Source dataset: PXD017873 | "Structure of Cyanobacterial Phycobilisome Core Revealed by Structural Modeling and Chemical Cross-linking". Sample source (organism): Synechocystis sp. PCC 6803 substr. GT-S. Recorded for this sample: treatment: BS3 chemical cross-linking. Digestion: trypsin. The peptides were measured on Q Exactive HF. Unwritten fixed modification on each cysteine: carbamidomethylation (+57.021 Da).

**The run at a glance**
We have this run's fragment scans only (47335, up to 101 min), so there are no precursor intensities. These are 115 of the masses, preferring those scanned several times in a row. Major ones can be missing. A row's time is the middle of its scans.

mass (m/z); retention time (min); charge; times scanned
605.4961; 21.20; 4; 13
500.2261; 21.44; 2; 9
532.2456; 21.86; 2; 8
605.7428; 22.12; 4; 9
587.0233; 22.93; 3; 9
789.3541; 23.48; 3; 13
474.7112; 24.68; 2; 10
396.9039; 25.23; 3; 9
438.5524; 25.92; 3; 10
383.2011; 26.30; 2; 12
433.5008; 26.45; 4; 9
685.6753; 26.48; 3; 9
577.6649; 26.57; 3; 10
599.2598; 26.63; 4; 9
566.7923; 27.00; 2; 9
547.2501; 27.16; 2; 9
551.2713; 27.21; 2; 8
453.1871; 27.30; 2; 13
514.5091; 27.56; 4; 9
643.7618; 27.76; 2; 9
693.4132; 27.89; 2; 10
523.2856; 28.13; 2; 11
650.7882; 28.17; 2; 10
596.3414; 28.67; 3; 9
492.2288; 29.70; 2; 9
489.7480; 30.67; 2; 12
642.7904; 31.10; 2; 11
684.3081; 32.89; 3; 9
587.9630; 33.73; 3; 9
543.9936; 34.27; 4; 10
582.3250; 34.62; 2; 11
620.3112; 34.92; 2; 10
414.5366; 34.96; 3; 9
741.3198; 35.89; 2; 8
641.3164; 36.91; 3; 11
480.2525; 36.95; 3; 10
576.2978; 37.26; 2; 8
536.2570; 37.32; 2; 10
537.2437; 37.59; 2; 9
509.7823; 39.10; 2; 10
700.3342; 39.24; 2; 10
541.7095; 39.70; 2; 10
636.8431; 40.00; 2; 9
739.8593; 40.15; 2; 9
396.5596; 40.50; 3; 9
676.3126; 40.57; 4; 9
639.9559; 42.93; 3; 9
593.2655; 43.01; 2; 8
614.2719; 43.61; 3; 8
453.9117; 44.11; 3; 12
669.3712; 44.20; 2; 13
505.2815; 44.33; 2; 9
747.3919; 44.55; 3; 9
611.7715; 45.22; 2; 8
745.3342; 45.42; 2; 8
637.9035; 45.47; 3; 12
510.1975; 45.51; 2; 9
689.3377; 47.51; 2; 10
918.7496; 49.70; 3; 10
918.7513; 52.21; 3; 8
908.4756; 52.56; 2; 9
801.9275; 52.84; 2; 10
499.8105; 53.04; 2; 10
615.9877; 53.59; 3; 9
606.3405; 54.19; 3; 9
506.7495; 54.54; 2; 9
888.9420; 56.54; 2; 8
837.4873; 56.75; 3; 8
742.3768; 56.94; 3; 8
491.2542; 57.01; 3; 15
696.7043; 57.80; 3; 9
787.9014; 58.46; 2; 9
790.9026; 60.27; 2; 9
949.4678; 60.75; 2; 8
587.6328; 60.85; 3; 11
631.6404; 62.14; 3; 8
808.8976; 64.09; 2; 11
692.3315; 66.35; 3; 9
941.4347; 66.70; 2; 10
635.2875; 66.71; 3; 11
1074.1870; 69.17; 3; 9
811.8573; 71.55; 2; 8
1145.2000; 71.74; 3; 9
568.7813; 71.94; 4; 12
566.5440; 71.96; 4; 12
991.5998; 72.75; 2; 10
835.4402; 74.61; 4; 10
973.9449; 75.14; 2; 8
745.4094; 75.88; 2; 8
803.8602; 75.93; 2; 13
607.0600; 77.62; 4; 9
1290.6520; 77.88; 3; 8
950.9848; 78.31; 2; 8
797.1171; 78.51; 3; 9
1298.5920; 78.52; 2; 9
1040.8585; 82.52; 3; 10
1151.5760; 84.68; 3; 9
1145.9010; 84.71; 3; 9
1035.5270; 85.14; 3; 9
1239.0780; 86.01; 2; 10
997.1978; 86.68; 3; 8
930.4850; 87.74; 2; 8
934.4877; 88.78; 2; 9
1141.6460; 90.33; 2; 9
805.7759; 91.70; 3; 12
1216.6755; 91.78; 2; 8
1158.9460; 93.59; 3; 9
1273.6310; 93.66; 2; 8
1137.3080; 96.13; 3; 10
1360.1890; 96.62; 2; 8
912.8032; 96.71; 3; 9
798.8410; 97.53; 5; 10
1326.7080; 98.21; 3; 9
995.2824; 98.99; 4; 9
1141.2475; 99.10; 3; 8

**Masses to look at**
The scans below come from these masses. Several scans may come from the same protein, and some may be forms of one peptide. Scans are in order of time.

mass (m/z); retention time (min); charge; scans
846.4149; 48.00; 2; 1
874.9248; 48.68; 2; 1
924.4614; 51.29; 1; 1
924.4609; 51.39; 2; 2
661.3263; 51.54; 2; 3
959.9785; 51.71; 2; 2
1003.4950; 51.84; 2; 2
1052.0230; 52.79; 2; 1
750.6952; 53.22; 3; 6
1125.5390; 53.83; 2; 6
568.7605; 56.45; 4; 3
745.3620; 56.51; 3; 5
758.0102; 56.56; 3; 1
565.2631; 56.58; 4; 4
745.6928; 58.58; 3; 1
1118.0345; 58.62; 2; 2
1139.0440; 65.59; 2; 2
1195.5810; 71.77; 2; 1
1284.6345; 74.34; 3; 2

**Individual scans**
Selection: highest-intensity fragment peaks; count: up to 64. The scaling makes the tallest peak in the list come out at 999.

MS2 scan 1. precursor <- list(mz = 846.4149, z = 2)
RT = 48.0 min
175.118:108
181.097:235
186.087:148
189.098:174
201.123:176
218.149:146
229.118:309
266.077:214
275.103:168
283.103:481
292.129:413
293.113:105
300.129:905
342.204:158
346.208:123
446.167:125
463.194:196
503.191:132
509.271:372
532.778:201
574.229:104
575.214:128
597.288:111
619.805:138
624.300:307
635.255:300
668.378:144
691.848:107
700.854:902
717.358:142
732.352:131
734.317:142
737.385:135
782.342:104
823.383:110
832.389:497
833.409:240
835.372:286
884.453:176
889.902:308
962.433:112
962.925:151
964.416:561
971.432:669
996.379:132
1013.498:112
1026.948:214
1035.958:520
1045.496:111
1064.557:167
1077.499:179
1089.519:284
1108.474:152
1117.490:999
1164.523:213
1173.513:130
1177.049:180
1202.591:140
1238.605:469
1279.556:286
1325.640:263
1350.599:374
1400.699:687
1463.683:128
Peptide: YQPTLGTDVGDLQER [75%]
Protein: ATP synthase subunit beta (atpD, P26527), if the peptide is right
Peak assignments:
mz,ion
175.118,y1
275.103,b2-17
292.129,b2
691.848,y13-18^2
700.854,y13^2
717.358,y6
1089.519,y10
1202.591,y11
1400.699,y13

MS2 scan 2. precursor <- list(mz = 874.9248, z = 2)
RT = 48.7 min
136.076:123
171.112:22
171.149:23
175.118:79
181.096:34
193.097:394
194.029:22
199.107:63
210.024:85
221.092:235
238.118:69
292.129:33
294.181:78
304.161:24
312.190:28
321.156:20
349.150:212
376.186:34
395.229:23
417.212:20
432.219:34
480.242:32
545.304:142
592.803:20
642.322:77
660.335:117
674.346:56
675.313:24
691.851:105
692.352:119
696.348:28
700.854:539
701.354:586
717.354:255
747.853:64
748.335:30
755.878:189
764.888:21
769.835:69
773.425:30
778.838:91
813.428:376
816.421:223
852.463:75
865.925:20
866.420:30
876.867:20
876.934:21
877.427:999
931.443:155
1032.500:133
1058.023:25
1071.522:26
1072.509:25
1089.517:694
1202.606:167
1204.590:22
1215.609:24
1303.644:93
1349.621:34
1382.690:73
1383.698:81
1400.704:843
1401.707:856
Peptide: GYQPTLGTDVGDLQER [99%]
Protein: ATP synthase subunit beta (atpD, P26527)
Peak assignments:
mz,ion
136.076,imm Y
171.112,int. LG
175.118,y1
181.096,int. PT-18
193.097,a2
199.107,int. PT
221.092,b2
292.129,int. YQ
294.181,int. PTL-18
304.161,y2
312.190,int. PTL
321.156,a3
349.150,b3
432.219,y3
545.304,y4
592.803,y11-18^2
642.322,b6-18
660.335,b6
691.851,y13-18^2
692.352,y13-18^2 M+1
700.854,y13^2
701.354,y13^2 M+1
717.354,b7
755.878,y14-18^2
764.888,y14^2
816.421,y7
865.925,parent-18^2
866.420,parent-17^2
931.443,y8
1032.500,b10
1089.517,b11
1202.606,y11
1303.644,y12
1382.690,y13-18
1383.698,y13-18 M+1
1400.704,y13
1401.707,y13 M+1

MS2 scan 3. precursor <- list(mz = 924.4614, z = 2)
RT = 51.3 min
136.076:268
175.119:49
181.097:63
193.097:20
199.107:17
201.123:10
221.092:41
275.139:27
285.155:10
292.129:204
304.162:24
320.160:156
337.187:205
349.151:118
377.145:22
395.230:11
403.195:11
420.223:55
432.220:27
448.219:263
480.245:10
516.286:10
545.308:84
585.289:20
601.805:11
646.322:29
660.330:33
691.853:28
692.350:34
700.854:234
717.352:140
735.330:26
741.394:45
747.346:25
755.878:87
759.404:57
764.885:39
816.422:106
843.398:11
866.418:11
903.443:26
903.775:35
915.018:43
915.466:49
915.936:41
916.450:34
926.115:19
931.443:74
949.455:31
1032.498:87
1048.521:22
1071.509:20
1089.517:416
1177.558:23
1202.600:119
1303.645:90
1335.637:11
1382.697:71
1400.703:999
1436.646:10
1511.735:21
Relative to scan 2, this peptide measures about 99.07 Da heavier. The peaks in common include scan 2's y3, y4, y8, y11, y12, y13, y13^2 and y14^2. Shifted by that mass: that scan's b2 to 320.160 (b3 here), b3 to 448.219 (b4 here), b6 to 759.404 (b7 here), b7 to 816.422 (b8 here).
Peptide: VGYQPTLGTDVGDLQER [99%]
Protein: ATP synthase subunit beta (atpD, P26527)
Peak assignments:
mz,ion
136.076,imm Y
175.119,y1
181.097,int. PT-18
193.097,int. GY-28
199.107,int. PT
221.092,int. GY
292.129,int. YQ
304.162,y2
320.160,b3
349.151,int. GYQ
420.223,a4
432.220,y3
448.219,b4
545.308,y4
585.289,int. PTLGTD
601.805,y11^2
646.322,b6
660.330,y5
691.853,y13-18^2
692.350,y13-18^2 M+1
700.854,y13^2
717.352,y6
741.394,b7-18
755.878,y14-18^2
759.404,b7
764.885,y14^2
816.422,b8
866.418,y16-17^2
931.443,y8
1032.498,b10
1071.509,y10-18
1089.517,y10
1202.600,y11
1303.645,y12
1382.697,y13-18
1400.703,y13
1511.735,y14-17

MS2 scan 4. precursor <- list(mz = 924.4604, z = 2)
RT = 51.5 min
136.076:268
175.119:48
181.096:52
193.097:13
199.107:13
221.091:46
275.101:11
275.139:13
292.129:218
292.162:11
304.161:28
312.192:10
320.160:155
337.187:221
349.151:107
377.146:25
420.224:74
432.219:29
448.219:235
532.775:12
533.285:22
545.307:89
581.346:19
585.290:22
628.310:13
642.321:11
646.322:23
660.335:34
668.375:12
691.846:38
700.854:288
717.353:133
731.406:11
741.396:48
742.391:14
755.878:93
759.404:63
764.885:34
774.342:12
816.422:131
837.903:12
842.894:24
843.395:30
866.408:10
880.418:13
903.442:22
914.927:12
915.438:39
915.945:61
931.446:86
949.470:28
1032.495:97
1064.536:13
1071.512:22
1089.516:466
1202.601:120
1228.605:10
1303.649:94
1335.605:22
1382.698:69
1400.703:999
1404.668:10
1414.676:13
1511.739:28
Same precursor as scan 3 and at about the same time. The peaks in common include scan 3's y6, y8, y10, y11, y12, y13, y13^2 and y14^2.
Peptide: VGYQPTLGTDVGDLQER [99%]
Protein: ATP synthase subunit beta (atpD, P26527)
Peak assignments:
mz,ion
136.076,imm Y
175.119,y1
181.096,int. PT-18
193.097,int. GY-28
199.107,int. PT
221.091,int. GY
292.129,int. YQ
292.162,a3
304.161,y2
312.192,int. PTL
320.160,b3
349.151,int. GYQ
420.224,a4
432.219,y3
448.219,b4
545.307,y4
585.290,int. PTLGTD
628.310,b6-18
642.321,y5-18
646.322,b6
660.335,y5
691.846,y13-18^2
700.854,y13^2
717.353,y6
731.406,a7
741.396,b7-18
755.878,y14-18^2
759.404,b7
764.885,y14^2
816.422,b8
837.903,y15-17^2
866.408,y16-17^2
915.945,parent-17^2
931.446,y8
1032.495,b10
1071.512,y10-18
1089.516,y10
1202.601,y11
1303.649,y12
1382.698,y13-18
1400.703,y13
1511.739,y14-17

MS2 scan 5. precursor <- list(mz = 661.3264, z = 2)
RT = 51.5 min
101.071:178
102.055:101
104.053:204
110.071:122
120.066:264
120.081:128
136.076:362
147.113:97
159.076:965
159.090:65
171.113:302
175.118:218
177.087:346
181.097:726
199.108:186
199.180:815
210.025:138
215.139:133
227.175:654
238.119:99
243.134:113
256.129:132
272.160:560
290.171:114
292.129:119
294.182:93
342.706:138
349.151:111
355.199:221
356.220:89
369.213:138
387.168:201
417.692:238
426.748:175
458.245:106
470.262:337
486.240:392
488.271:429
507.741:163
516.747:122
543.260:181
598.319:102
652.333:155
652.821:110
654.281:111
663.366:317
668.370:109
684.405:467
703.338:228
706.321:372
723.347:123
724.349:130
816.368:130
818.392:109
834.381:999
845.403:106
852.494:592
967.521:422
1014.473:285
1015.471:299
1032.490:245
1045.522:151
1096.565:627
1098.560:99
Peptide: MPSAVGYQPTLGT [98%]
Protein: ATP synthase subunit beta (atpD, P26527)
Peak assignments:
mz,ion
101.071,imm Q
102.055,y1-18
104.053,imm M
120.066,y1
136.076,imm Y
159.076,y2-18
171.113,int. AV
177.087,y2
181.097,int. PT-18
199.108,int. PT
215.139,int. TL
238.119,int. PSA-18
256.129,int. PSA
272.160,y3-18
290.171,y3
292.129,int. YQ
349.151,int. GYQ
355.199,int. PSAV
369.213,int. PTLG
387.168,b4
458.245,a5
470.262,y5-18
486.240,b5
488.271,y5
543.260,b6
598.319,y6-18
652.821,parent-17^2
706.321,b7
816.368,b8-18
834.381,b8
1014.473,b10-18
1015.471,b10-18 M+1
1032.490,b10

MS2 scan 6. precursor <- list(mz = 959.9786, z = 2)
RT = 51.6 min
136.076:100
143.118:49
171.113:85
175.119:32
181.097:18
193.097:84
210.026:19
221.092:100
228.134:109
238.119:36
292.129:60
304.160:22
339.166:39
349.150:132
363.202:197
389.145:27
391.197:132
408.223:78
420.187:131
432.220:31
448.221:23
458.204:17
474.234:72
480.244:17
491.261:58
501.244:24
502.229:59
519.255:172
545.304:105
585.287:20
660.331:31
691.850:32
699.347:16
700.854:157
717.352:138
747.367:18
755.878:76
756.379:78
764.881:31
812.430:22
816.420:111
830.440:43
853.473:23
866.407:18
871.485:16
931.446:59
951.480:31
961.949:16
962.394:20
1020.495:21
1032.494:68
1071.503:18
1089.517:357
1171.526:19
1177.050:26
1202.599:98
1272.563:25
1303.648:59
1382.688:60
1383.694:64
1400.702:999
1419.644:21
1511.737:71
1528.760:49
Against scan 3, the neutral mass is about 71.03 Da heavier. Shared peaks include scan 3's y4, y5, y8, y10, y12, y13, y13^2 and y14^2. Shifted by that mass: scan 3's b3 to 391.197 (b4 here), b4 to 519.255 (b5 here), b6 to 717.352 (b7 here), b7 to 830.440 (b8 here).
Peptide: AVGYQPTLGTDVGDLQER [99%]
Protein: ATP synthase subunit beta (atpD, P26527)
Peak assignments:
mz,ion
136.076,imm Y
143.118,a2
171.113,b2
175.119,y1
193.097,int. GY-28
221.092,int. GY
228.134,b3
292.129,int. YQ
304.160,y2
349.150,int. GYQ
363.202,a4
391.197,b4
432.220,y3
448.221,int. VGYQ
491.261,a5
501.244,b5-18
502.229,b5-17
519.255,b5
545.304,y4
585.287,int. PTLGTD
660.331,y5
691.850,y13-18^2
699.347,b7-18
700.854,y13^2
717.352,b7
755.878,y14-18^2
756.379,y14-18^2 M+1
764.881,y14^2
812.430,b8-18
816.420,y7
830.440,b8
866.407,y16-17^2
931.446,y8
1032.494,y9
1071.503,y10-18
1089.517,y10
1202.599,b12
1303.648,y12
1382.688,y13-18
1383.694,y13-18 M+1
1400.702,y13
1511.737,y14-17
1528.760,y14

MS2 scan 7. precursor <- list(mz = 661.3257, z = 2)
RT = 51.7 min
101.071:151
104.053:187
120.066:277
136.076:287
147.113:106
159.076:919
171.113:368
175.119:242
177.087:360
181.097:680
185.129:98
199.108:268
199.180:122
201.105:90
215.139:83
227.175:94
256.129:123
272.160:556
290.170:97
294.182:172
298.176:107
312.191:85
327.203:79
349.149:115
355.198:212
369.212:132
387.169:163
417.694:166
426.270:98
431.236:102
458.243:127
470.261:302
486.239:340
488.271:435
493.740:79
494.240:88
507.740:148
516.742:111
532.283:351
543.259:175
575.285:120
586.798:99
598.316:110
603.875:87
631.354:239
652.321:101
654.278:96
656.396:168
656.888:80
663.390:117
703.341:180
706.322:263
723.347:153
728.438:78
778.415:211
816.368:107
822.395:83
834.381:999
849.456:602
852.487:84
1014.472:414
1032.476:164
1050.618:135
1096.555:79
Same precursor as scan 5 and at about the same time. The peaks in common include that scan's b6, b7, b8, b10, y1, y2, y3 and y5.
Peptide: MPSAVGYQPTLGT [99%]
Protein: ATP synthase subunit beta (atpD, P26527)
Peak assignments:
mz,ion
101.071,imm Q
104.053,imm M
120.066,y1
136.076,imm Y
159.076,y2-18
171.113,int. AV
177.087,y2
181.097,int. PT-18
199.108,int. PT
201.105,a2
215.139,int. TL
256.129,int. PSA
272.160,y3-18
290.170,y3
294.182,int. PTL-18
312.191,int. PTL
349.149,int. GYQ
355.198,int. PSAV
369.212,int. PTLG
387.169,b4
458.243,a5
470.261,y5-18
486.239,b5
488.271,y5
543.259,b6
575.285,int. PSAVGY
598.316,y6-18
652.321,parent-18^2
706.322,b7
816.368,b8-18
834.381,b8
1014.472,b10-18
1032.476,b10

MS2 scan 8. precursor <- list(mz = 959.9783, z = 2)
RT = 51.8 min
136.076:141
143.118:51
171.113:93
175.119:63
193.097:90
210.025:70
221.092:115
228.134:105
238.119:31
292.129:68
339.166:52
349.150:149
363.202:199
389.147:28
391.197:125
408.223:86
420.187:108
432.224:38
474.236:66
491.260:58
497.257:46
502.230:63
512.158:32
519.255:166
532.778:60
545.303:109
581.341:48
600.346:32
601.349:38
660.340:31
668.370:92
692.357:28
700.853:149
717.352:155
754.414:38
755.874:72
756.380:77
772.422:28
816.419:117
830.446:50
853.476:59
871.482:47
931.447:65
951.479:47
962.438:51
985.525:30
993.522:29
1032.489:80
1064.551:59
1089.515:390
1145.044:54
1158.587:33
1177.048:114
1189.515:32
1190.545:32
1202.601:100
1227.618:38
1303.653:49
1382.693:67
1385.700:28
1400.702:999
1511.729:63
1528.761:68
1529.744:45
Same precursor as scan 6 and at about the same time. Recurring here: scan 6's y7, y8, y9, y10, y12, y13, y13^2 and y14.
Peptide: AVGYQPTLGTDVGDLQER [99%]
Protein: ATP synthase subunit beta (atpD, P26527)
Peak assignments:
mz,ion
136.076,imm Y
143.118,a2
171.113,b2
175.119,y1
193.097,int. GY-28
221.092,int. GY
228.134,b3
292.129,int. YQ
349.150,int. GYQ
363.202,a4
391.197,b4
432.224,y3
491.260,a5
502.230,b5-17
519.255,b5
545.303,y4
700.853,y13^2
717.352,b7
755.874,y14-18^2
756.380,y14-18^2 M+1
816.419,y7
830.446,b8
931.447,y8
1032.489,y9
1089.515,y10
1202.601,b12
1303.653,y12
1382.693,y13-18
1400.702,y13
1511.729,y14-17
1528.761,y14

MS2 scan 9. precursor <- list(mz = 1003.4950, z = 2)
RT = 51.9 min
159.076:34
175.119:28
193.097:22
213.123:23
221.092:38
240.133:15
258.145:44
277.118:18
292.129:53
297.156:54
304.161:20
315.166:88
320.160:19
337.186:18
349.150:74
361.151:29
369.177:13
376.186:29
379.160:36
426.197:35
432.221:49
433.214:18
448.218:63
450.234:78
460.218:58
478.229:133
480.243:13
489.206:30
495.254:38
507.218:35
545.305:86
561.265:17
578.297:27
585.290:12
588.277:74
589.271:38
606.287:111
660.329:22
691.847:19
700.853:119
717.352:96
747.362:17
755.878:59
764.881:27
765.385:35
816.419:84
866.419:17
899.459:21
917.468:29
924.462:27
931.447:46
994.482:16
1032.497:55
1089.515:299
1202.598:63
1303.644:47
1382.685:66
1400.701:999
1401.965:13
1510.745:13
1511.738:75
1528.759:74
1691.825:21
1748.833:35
Compared with scan 6, the neutral mass is about 87.03 Da heavier. The peaks in common include scan 6's y8, y9, y10, y12, y13, y13^2, y14 and y14^2. Shifted by that mass: that scan's b2 to 258.145 (b3 here), b3 to 315.166 (b4 here), b4 to 478.229 (b5 here), b5 to 606.287 (b6 here), b8 to 917.468 (b9 here).
Peptide: SAVGYQPTLGTDVGDLQER [99%]
Protein: ATP synthase subunit beta (atpD, P26527)
Peak assignments:
mz,ion
159.076,b2
175.119,y1
193.097,int. GY-28
221.092,int. GY
240.133,b3-18
258.145,b3
292.129,int. YQ
297.156,b4-18
304.161,y2
315.166,b4
320.160,int. VGY
349.150,int. GYQ
432.221,y3
448.218,int. VGYQ
450.234,a5
460.218,b5-18
478.229,b5
545.305,y4
585.290,int. PTLGTD
588.277,b6-18
606.287,b6
660.329,y5
691.847,y13-18^2
700.853,y13^2
717.352,y6
755.878,y14-18^2
764.881,y14^2
765.385,y14^2 M+1
816.419,y7
866.419,y16-17^2
899.459,b9-18
917.468,b9
924.462,y17^2
931.447,y8
994.482,parent-18^2
1032.497,y9
1089.515,y10
1202.598,y11
1303.644,y12
1382.685,y13-18
1400.701,y13
1510.745,y14-18
1511.738,y14-17
1528.759,y14
1691.825,y15
1748.833,y16

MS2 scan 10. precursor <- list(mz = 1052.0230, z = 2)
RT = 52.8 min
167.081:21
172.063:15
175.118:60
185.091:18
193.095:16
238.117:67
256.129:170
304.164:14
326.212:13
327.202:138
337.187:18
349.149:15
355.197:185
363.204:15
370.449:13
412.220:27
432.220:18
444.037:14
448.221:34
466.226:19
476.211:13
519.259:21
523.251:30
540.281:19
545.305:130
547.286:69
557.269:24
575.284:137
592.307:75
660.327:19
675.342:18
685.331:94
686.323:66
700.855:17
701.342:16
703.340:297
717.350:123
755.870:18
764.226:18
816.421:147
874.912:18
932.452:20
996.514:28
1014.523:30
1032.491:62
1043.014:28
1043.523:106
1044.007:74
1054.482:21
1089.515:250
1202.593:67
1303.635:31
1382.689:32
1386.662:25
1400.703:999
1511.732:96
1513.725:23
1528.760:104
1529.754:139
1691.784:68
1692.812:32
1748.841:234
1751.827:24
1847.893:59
Compared with scan 9, the neutral mass is about 97.06 Da heavier. Recurring here: scan 9's y9, y10, y11, y12, y13, y13^2, y14 and y16. Moved by the same mass: that scan's b2 to 256.129 (b3 here), b3 to 355.197 (b4 here), b4 to 412.220 (b5 here), b5 to 575.284 (b6 here), b6 to 703.340 (b7 here).
Peptide: PSAVGYQPTLGTDVGDLQER [99%]
Protein: ATP synthase subunit beta (atpD, P26527)
Peak assignments:
mz,ion
167.081,b2-18
175.118,y1
185.091,b2
238.117,b3-18
256.129,b3
304.164,y2
327.202,a4
337.187,b4-18
349.149,int. GYQ
355.197,b4
412.220,b5
432.220,y3
448.221,int. VGYQ
545.305,y4
547.286,a6
557.269,b6-18
575.284,b6
660.327,y5
675.342,a7
685.331,b7-18
686.323,b7-17
700.855,y13^2
703.340,b7
717.350,y6
755.870,y14-18^2
816.421,y7
874.912,y16^2
996.514,b10-18
1014.523,b10
1032.491,y9
1043.014,parent-18^2
1043.523,parent-17^2
1089.515,y10
1202.593,y11
1303.635,y12
1382.689,y13-18
1400.703,y13
1511.732,y14-17
1528.760,y14
1529.754,y14 M+1
1748.841,y16
1847.893,y17

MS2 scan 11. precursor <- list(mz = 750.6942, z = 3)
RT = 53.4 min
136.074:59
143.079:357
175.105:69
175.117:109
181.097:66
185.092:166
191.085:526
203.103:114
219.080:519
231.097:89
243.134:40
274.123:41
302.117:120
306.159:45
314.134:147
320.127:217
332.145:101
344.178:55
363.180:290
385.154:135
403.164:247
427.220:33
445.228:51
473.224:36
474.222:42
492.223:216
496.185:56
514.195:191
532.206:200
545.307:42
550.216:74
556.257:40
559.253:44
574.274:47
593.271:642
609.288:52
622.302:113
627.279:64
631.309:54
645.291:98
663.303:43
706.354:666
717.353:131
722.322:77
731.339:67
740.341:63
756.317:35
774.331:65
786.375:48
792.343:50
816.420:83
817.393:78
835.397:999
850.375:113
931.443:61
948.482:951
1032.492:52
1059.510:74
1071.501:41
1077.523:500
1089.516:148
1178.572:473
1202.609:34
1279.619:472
Against scan 10, this peptide measures about 147.03 Da heavier. Shared peaks include that scan's y1, y4, y6, y7, y9, y10 and y11. Shifted by that mass: scan 10's b3 to 403.164 (b4 here), b5 to 559.253 (b6 here), b6 to 722.322 (b7 here), b7 to 850.375 (b8 here).
Peptide: M(+15.99)PSAVGYQPTLGTDVGDLQER [90%]
Protein: ATP synthase subunit beta (atpD, P26527)
Peak assignments:
mz,ion
136.074,imm Y
175.117,y1
181.097,b2-64
385.154,b4-18
403.164,b4
545.307,y4
559.253,b6
717.353,y6
722.322,b7
786.375,b8-64
816.420,y7
850.375,b8
931.443,y8
1032.492,y9
1071.501,y10-18
1089.516,y10
1202.609,y11
Further peaks fit a co-eluting peptide: SMTTELEITEGMR, charge 2, m/z 749.35; its peaks: b2 219.080, y2 306.159, b3 320.127, y3 363.180, y4 492.223, b5 550.216, y5 593.271, b6 663.303, y6 706.354, b7 792.343, y7 835.397, y8 948.482, y9 1077.523, y10 1178.572, y11 1279.619

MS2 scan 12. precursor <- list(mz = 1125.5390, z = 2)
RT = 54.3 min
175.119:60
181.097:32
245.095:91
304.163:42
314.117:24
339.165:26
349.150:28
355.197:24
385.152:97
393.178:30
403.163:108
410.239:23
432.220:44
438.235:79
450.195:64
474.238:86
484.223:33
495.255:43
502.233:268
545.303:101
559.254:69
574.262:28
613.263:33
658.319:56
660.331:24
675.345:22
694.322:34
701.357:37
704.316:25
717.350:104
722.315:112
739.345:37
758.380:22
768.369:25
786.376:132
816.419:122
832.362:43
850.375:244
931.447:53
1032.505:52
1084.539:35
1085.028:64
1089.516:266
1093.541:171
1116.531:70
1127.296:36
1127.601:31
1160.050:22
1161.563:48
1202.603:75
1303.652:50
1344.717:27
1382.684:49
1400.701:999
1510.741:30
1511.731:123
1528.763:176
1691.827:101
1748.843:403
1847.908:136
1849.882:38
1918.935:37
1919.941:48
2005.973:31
Same neutral mass as scan 11, in a different charge state. Recurring here: scan 11's y1, y4, y6, y7, y8, y9, y10 and y11.
Peptide: M(+15.99)PSAVGYQPTLGTDVGDLQER [99%]
Protein: ATP synthase subunit beta (atpD, P26527)
Peak assignments:
mz,ion
175.119,y1
181.097,b2-64
245.095,b2
304.163,y2
314.117,b3-18
339.165,b4-64
349.150,int. GYQ
355.197,int. PSAV
385.152,b4-18
403.163,b4
432.220,y3
438.235,b5-64
474.238,a5
484.223,b5-18
495.255,b6-64
502.233,b5
545.303,y4
559.254,b6
658.319,b7-64
660.331,y5
694.322,a7
717.350,y6
722.315,b7
786.376,b8-64
816.419,y7
832.362,b8-18
850.375,b8
931.447,y8
1032.505,y9
1089.516,y10
1093.541,parent-64^2
1116.531,parent-18^2
1161.563,b11
1202.603,y11
1303.652,y12
1382.684,y13-18
1400.701,y13
1510.741,y14-18
1511.731,y14-17
1528.763,y14
1691.827,y15
1748.843,y16
1847.908,y17
1918.935,y18
1919.941,y18 M+1
2005.973,y19

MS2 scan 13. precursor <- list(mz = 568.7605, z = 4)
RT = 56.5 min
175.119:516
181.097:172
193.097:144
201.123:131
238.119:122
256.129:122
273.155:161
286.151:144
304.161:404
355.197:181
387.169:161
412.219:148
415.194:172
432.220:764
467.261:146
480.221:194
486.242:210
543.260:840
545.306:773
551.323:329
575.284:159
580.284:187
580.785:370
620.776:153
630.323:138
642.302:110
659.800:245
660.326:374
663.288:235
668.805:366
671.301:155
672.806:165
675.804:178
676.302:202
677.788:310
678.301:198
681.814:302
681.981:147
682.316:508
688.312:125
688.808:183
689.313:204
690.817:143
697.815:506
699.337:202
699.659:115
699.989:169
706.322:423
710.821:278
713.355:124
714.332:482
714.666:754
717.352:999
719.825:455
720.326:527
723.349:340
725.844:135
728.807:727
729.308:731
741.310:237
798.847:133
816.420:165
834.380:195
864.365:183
Compared with scan 12, the neutral mass is about 21.95 Da heavier. Recurring here: that scan's y1, y2, y3, y4, y5, y6 and y7.
Peptide: MPSAVGYQPTLGTDVGDLQER, carrying a calcium ion in place of two protons (+37.947 Da) at an undetermined site [90%]
Protein: ATP synthase subunit beta (atpD, P26527)
Peak assignments:
mz,ion
175.119,y1
238.119,int. PSA-18
256.129,int. PSA
273.155,y4^2
286.151,y2-18
304.161,y2
355.197,int. PSAV
387.169,b4
412.219,int. PSAVG
415.194,y3-17
432.220,y3
486.242,b5
543.260,b6
545.306,y4
575.284,int. PSAVGY
620.776,y11^2
660.326,y5
671.301,y12^2
688.312,b7-18
699.337,y6-18
706.322,b7
710.821,y13-18^2
717.352,y6
719.825,y13^2
720.326,y13^2 M+1
816.420,y7
834.380,b8

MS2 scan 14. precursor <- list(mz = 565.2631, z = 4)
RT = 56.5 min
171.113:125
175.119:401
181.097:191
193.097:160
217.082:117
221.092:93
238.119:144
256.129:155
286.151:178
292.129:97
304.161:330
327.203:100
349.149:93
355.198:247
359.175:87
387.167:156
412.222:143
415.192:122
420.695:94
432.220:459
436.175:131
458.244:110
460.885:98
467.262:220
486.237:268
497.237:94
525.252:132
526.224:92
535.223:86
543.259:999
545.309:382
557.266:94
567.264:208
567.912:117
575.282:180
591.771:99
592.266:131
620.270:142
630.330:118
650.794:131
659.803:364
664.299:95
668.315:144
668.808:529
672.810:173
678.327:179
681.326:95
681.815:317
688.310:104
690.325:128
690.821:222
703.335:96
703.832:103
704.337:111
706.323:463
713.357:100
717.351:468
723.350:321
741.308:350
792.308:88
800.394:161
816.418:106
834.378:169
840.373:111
Against scan 12, this peptide measures about 7.96 Da heavier. Shared peaks include scan 12's y1, y2, y3 and y4.
Peptide: MPSAVGYQPTLGTDVGDLQER, carrying an aluminium ion in place of three protons (+23.958 Da) at an undetermined site [90%]
Protein: ATP synthase subunit beta (atpD, P26527)
Peak assignments:
mz,ion
175.119,y1
238.119,int. PSA-18
256.129,int. PSA
286.151,y2-18
304.161,y2
349.149,int. GYQ
355.198,int. PSAV
359.175,a4
387.167,b4
412.222,int. PSAVG
415.192,y3-17
420.695,y7^2
432.220,y3
458.244,a5
486.237,b5
525.252,b6-18
543.259,b6
545.309,y4
575.282,int. PSAVGY
664.299,y12^2
678.327,a7
688.310,b7-18
703.832,y13-18^2
704.337,y13-18^2 M+1
706.323,b7
741.308,y6
834.378,b8
840.373,y7

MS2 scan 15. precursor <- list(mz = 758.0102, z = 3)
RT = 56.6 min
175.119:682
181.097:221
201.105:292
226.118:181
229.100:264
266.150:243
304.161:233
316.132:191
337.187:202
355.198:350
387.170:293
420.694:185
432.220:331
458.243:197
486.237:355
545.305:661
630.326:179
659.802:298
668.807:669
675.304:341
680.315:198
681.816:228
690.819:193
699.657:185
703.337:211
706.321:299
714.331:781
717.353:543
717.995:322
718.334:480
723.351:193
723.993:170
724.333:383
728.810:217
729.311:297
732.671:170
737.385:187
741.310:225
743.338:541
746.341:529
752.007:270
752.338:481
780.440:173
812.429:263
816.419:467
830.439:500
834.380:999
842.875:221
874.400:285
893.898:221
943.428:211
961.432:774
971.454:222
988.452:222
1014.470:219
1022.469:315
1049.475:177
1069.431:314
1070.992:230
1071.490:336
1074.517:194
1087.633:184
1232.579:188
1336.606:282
Same neutral mass as scan 13, in a different charge state and at about the same time. The peaks in common include that scan's b7, b8, y1, y2, y3, y4, y6 and y7.
Peptide: MPSAVGYQPTLGTDVGDLQER + a calcium ion in place of two protons (+37.947 Da) (site open) [90%]
Protein: ATP synthase subunit beta (atpD, P26527)
Peak assignments:
mz,ion
175.119,y1
201.105,a2
229.100,b2
304.161,y2
316.132,b3
355.198,int. PSAV
387.170,b4
432.220,y3
458.243,a5
486.237,b5
545.305,y4
706.321,b7
714.331,y20^3
717.353,y6
752.007,parent-18^3
752.338,parent-17^3
816.419,y7
834.380,b8
893.898,y16^2
943.428,y17^2
1014.470,b10-18
1022.469,y19^2
1070.992,y20^2
1071.490,y20^2 M+1

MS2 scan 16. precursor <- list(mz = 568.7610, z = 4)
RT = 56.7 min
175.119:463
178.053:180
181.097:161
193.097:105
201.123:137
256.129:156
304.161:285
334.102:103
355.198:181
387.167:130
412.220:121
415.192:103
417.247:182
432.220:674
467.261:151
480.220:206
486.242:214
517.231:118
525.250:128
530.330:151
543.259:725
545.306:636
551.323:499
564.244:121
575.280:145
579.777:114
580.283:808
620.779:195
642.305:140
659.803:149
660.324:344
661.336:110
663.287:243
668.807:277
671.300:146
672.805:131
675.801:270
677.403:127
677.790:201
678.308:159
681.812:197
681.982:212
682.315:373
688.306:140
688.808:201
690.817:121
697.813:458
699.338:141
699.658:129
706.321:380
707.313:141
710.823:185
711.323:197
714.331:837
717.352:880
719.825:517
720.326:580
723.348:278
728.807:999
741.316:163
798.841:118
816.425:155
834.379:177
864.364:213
Same precursor as scan 13 and at about the same time. Recurring here: that scan's y3, y4, y5, y6, y7, y11^2, y12^2 and y13^2.
Peptide: MPSAVGYQPTLGTDVGDLQER with a calcium ion in place of two protons (+37.947 Da); the site is not settled [90%]
Protein: ATP synthase subunit beta (atpD, P26527)
Peak assignments:
mz,ion
175.119,y1
256.129,int. PSA
304.161,y2
355.198,int. PSAV
387.167,b4
412.220,int. PSAVG
415.192,y3-17
432.220,y3
486.242,b5
525.250,b6-18
543.259,b6
545.306,y4
564.244,y10^2
575.280,int. PSAVGY
620.779,y11^2
660.324,y5
671.300,y12^2
688.306,b7-18
699.338,y6-18
706.321,b7
710.823,y13-18^2
711.323,y13-17^2
717.352,y6
719.825,y13^2
720.326,y13^2 M+1
816.425,y7
834.379,b8

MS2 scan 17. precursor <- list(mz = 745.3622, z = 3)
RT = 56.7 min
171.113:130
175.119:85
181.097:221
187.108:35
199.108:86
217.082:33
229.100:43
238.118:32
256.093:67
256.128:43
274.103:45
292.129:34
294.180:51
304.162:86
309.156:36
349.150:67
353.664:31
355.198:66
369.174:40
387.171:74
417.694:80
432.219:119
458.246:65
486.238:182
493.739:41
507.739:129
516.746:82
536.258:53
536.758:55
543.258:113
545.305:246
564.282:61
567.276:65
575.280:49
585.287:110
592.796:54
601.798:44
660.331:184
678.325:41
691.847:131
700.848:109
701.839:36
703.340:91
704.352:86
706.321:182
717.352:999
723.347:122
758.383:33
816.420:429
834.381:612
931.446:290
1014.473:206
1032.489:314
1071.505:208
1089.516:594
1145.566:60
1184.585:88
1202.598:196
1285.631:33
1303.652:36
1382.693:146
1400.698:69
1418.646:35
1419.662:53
Against scan 11, this peptide measures about 16.00 Da lighter. The peaks in common include scan 11's y1, y4, y6, y7 and y10. Shifted by that mass: that scan's b4 to 387.171, b6 to 543.258, b7 to 706.321, b8 to 834.381.
Peptide: MPSAVGYQPTLGTDVGDLQER [99%]
Protein: ATP synthase subunit beta (atpD, P26527)
Peak assignments:
mz,ion
171.113,int. AV
175.119,y1
181.097,int. PT-18
199.108,int. PT
217.082,int. TD
229.100,b2
238.118,int. PSA-18
256.093,int. GTD-18
256.128,int. PSA
274.103,int. GTD
292.129,int. YQ
304.162,y2
349.150,int. GYQ
355.198,int. PSAV
387.171,b4
432.219,y3
458.246,a5
486.238,b5
507.739,y9-18^2
516.746,y9^2
536.258,y10-18^2
536.758,y10-18^2 M+1
543.258,b6
545.305,y4
575.280,int. PSAVGY
585.287,int. PTLGTD
592.796,y11-18^2
601.798,y11^2
660.331,y5
678.325,a7
691.847,y13-18^2
700.848,y13^2
706.321,b7
717.352,y6
816.420,y7
834.381,b8
1014.473,b10-18
1032.489,b10
1071.505,y10-18
1089.516,y10
1145.566,b11
1184.585,b12-18
1202.598,b12
1285.631,b13-18
1382.693,y13-18
1400.698,y13
1418.646,b14

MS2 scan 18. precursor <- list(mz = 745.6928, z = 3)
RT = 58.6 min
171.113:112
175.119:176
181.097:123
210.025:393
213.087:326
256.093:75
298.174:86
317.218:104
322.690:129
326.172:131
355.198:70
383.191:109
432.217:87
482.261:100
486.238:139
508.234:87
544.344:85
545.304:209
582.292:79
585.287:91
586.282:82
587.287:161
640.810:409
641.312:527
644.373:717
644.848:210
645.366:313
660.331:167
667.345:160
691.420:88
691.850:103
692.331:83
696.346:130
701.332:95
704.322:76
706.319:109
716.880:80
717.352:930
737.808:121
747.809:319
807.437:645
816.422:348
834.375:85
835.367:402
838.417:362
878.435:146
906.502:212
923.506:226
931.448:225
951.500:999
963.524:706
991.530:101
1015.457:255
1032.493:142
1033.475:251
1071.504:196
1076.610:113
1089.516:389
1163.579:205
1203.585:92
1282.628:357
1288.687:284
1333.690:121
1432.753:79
Relative to scan 17, this peptide measures about 0.99 Da heavier. Recurring here: scan 17's b7, y1, y3, y4, y5, y6, y7 and y10. Moved by the same mass: that scan's b8 to 835.367, b10 to 1033.475.
Peptide: MPSAVGYQ(+0.98)PTLGTDVGDLQER [95%]
Protein: ATP synthase subunit beta (atpD, P26527)
Peak assignments:
mz,ion
175.119,y1
355.198,int. PSAV
432.217,y3
486.238,b5
508.234,y9-17^2
545.304,y4
585.287,int. PTLGTD
660.331,y5
691.850,y13-18^2
706.319,b7
717.352,y6
816.422,y7
835.367,b8
931.448,y8
1015.457,b10-18
1032.493,y9
1033.475,b10
1071.504,y10-18
1089.516,y10

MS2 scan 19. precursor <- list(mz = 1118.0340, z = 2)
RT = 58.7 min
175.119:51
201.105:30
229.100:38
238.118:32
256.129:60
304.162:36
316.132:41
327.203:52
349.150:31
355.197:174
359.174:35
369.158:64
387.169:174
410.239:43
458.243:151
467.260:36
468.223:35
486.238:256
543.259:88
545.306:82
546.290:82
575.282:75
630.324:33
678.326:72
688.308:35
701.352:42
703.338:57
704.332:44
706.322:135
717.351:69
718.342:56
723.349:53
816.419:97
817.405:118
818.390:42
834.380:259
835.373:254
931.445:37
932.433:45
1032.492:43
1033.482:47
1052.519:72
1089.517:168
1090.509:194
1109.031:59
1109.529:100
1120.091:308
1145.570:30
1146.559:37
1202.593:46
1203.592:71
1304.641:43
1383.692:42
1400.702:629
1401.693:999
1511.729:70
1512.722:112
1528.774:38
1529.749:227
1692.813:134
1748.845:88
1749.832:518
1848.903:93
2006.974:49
The same neutral mass as scan 18, in a different charge state and at about the same time. A modification may sit on another residue here, which would move the fragments between the two sites. Shared peaks include scan 18's b5, b7 and y1.
Peptide: MPSAVGYQPTLGTDVGDLQ(+0.98)ER [90%]
Protein: ATP synthase subunit beta (atpD, P26527)
Peak assignments:
mz,ion
175.119,y1
201.105,a2
229.100,b2
238.118,int. PSA-18
256.129,int. PSA
304.162,y2
316.132,b3
349.150,int. GYQ
355.197,int. PSAV
359.174,a4
369.158,b4-18
387.169,b4
458.243,a5
468.223,b5-18
486.238,b5
543.259,b6
546.290,y4
575.282,int. PSAVGY
678.326,a7
688.308,b7-18
701.352,y13^2
706.322,b7
718.342,y6
817.405,y7
834.380,b8
931.445,b9
932.433,y8
1032.492,b10
1033.482,y9
1052.519,y20^2
1090.509,y10
1109.031,parent-18^2
1109.529,parent-17^2
1145.570,b11
1202.593,b12
1203.592,y11
1304.641,y12
1383.692,y13-18
1401.693,y13
1511.729,y14-18
1512.722,y14-17
1529.749,y14
1692.813,y15
1749.832,y16
1848.903,y17
2006.974,y19

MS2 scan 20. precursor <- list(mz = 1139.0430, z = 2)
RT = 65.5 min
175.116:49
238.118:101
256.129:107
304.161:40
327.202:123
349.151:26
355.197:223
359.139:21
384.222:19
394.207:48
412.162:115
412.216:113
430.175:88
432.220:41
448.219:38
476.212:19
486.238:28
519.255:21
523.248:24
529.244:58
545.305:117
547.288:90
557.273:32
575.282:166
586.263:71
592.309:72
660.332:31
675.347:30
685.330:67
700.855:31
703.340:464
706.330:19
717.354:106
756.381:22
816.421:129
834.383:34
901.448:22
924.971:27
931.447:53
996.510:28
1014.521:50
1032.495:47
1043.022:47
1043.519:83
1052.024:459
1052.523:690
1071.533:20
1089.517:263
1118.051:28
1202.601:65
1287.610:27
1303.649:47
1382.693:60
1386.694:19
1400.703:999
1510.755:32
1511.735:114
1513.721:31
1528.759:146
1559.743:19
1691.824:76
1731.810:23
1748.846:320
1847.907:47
Against scan 17, this peptide measures about 43.01 Da heavier. Recurring here: that scan's y3, y4, y5, y6, y7, y10, y13 and y13^2. Moved by the same mass: that scan's b4 to 430.175, b5 to 529.244, b6 to 586.263.
Peptide: (+43.01)-MPSAVGYQPTLGTDVGDLQER [85%]
Protein: ATP synthase subunit beta (atpD, P26527)
Peak assignments:
mz,ion
175.116,y1
238.118,int. PSA-18
256.129,int. PSA
304.161,y2
349.151,int. GYQ
355.197,int. PSAV
359.139,b3
412.162,b4-18
412.216,int. PSAVG
430.175,b4
432.220,y3
448.219,int. VGYQ
529.244,b5
545.305,y4
575.282,int. PSAVGY
586.263,b6
660.332,y5
700.855,y13^2
717.354,y6
816.421,y7
931.447,y8
1032.495,y9
1043.022,y20-18^2
1043.519,y20-18^2 M+1
1052.024,y20^2
1052.523,y20^2 M+1
1089.517,y10
1202.601,y11
1303.649,y12
1382.693,y13-18
1400.703,y13
1510.755,y14-18
1511.735,y14-17
1528.759,y14
1691.824,y15
1731.810,y16-17
1748.846,y16
1847.907,y17

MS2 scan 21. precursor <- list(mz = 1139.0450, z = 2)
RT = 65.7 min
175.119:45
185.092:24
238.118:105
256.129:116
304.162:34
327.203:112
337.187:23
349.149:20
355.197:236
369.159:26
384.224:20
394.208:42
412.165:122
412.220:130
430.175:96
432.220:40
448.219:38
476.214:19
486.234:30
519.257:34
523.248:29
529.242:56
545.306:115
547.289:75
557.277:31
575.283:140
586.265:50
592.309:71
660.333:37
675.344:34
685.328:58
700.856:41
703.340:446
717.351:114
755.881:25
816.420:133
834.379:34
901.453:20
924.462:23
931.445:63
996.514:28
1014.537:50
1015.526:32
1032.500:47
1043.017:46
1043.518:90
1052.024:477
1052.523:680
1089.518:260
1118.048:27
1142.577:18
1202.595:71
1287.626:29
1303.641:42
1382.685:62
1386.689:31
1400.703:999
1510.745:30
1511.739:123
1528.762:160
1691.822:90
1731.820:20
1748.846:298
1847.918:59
The same precursor as scan 20 and at about the same time. Shared peaks include scan 20's y12, y13, y13^2, y14, y15, y16, y17 and y20^2.
Peptide: (+43.01)-MPSAVGYQPTLGTDVGDLQER [85%]
Protein: ATP synthase subunit beta (atpD, P26527)
Peak assignments:
mz,ion
175.119,y1
185.092,int. PS
238.118,int. PSA-18
256.129,int. PSA
304.162,y2
349.149,int. GYQ
355.197,int. PSAV
412.165,b4-18
412.220,int. PSAVG
430.175,b4
432.220,y3
448.219,int. VGYQ
529.242,b5
545.306,y4
575.283,int. PSAVGY
586.265,b6
660.333,y5
700.856,y13^2
717.351,y6
755.881,y14-18^2
816.420,y7
924.462,y17^2
931.445,y8
1032.500,y9
1043.017,y20-18^2
1043.518,y20-17^2
1052.024,y20^2
1052.523,y20^2 M+1
1089.518,y10
1202.595,y11
1303.641,y12
1382.685,y13-18
1400.703,y13
1510.745,y14-18
1511.739,y14-17
1528.762,y14
1691.822,y15
1731.820,y16-17
1748.846,y16
1847.918,y17

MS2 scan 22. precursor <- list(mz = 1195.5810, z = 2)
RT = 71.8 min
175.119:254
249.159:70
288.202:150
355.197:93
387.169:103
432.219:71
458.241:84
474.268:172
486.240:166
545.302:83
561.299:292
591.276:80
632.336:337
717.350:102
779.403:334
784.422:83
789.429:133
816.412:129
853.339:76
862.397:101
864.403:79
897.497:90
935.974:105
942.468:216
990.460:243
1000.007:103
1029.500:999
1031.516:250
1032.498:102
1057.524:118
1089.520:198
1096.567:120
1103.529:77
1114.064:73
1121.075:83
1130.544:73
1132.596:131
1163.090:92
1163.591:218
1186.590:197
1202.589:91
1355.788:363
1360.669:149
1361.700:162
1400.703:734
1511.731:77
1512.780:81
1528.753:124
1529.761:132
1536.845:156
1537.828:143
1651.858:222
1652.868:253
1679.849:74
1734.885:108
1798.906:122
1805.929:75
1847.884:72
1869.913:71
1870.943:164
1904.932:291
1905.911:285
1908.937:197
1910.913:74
Compared with scan 17, this peptide measures about 156.08 Da heavier. Recurring here: that scan's y1, y3, y4, y6, y7, y10 and y13.
Peptide: RMPSAVGYQPTLGTDVGDLQER [90%]
Protein: ATP synthase subunit beta (atpD, P26527)
Peak assignments:
mz,ion
175.119,y1
355.197,int. PSAV
387.169,int. MPSA
432.219,y3
545.302,y4
717.350,y6
816.412,y7
1032.498,y9
1089.520,y10
1186.590,parent-18^2
1202.589,y11
1400.703,y13
1511.731,y14-17
1528.753,y14
1529.761,y14 M+1
1847.884,y17

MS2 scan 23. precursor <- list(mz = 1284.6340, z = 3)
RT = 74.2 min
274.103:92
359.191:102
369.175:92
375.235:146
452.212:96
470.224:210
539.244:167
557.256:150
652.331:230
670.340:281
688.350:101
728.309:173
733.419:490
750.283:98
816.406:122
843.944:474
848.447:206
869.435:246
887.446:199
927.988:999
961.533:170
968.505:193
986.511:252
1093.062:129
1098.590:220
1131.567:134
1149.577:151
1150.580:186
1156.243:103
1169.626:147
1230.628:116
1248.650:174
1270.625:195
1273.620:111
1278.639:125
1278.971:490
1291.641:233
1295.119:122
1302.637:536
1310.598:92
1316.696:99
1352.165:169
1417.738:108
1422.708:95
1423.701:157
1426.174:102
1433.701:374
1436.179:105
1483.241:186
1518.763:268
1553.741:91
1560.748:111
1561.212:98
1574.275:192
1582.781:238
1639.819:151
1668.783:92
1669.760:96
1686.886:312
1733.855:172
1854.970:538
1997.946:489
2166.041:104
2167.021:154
Peptide: EGSITSIQAVYVPADDLTDPAPATTFAHLDGTTVLSR with a sodium ion in place of a proton (+21.982 Da) (unlocalised) [90%]
Protein: ATP synthase subunit beta (atpD, P26527)
Peak assignments:
mz,ion
274.103,b3
359.191,int. GSIT
369.175,b4-18
375.235,y3
470.224,b5-18
557.256,b6-18
670.340,b7-18
688.350,b7
733.419,y7
816.406,b8
843.944,y16^2
848.447,y8
869.435,b9-18
887.446,b9
927.988,y18^2
961.533,y9
968.505,b10-18
986.511,b10
1098.590,y10
1131.567,b11-18
1149.577,b11
1150.580,b11 M+1
1169.626,y11
1230.628,b12-18
1248.650,b12
1278.639,parent-18^3
1278.971,parent-17^3
1302.637,y25^2
1316.696,y12
1352.165,y26^2
1417.738,y13
1433.701,y27^2
1483.241,y28^2
1574.275,y30-17^2
1582.781,y30^2
1668.783,b16
1686.886,y16
1854.970,y18
1997.946,b19
2166.041,b21

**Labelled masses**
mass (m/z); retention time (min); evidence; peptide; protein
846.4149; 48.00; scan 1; YQPTLGTDVGDLQER (uncertain); atpD, if the peptide is right
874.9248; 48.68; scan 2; GYQPTLGTDVGDLQER; atpD
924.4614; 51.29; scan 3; VGYQPTLGTDVGDLQER; atpD
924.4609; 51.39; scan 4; VGYQPTLGTDVGDLQER; atpD
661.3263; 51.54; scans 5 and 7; MPSAVGYQPTLGT; atpD
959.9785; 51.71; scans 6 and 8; AVGYQPTLGTDVGDLQER; atpD
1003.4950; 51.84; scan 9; SAVGYQPTLGTDVGDLQER; atpD
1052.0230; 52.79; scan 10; PSAVGYQPTLGTDVGDLQER; atpD
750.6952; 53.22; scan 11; M(+15.99)PSAVGYQPTLGTDVGDLQER; atpD
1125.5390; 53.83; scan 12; M(+15.99)PSAVGYQPTLGTDVGDLQER; atpD
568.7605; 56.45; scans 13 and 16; MPSAVGYQPTLGTDVGDLQER, carrying a calcium ion in place of two protons (+37.947 Da) at an undetermined site; atpD
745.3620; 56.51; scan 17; MPSAVGYQPTLGTDVGDLQER; atpD
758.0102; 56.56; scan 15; MPSAVGYQPTLGTDVGDLQER with a calcium ion in place of two protons (+37.947 Da); the site is not settled; atpD
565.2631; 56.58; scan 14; MPSAVGYQPTLGTDVGDLQER with an aluminium ion in place of three protons (+23.958 Da) (unlocalised); atpD
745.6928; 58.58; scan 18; MPSAVGYQ(+0.98)PTLGTDVGDLQER; atpD
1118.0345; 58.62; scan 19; MPSAVGYQPTLGTDVGDLQ(+0.98)ER; atpD
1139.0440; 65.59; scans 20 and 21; (+43.01)-MPSAVGYQPTLGTDVGDLQER; atpD
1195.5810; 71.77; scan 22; RMPSAVGYQPTLGTDVGDLQER; atpD
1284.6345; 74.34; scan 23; EGSITSIQAVYVPADDLTDPAPATTFAHLDGTTVLSR with a sodium ion in place of a proton (+21.982 Da) (unlocalised); atpD

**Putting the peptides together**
- Scans 2, 3, 4, 5, 6, 7, 8, 9, 10, 11, 12, 13, 14, 15, 16, 17, 18, 19, 20, 21, 22 and 23: 9 peptides of ATP synthase subunit beta (atpD, P26527). These scans cover residues 281-302 and 308-344 of its 483 residues. Scan 1 may belong here too.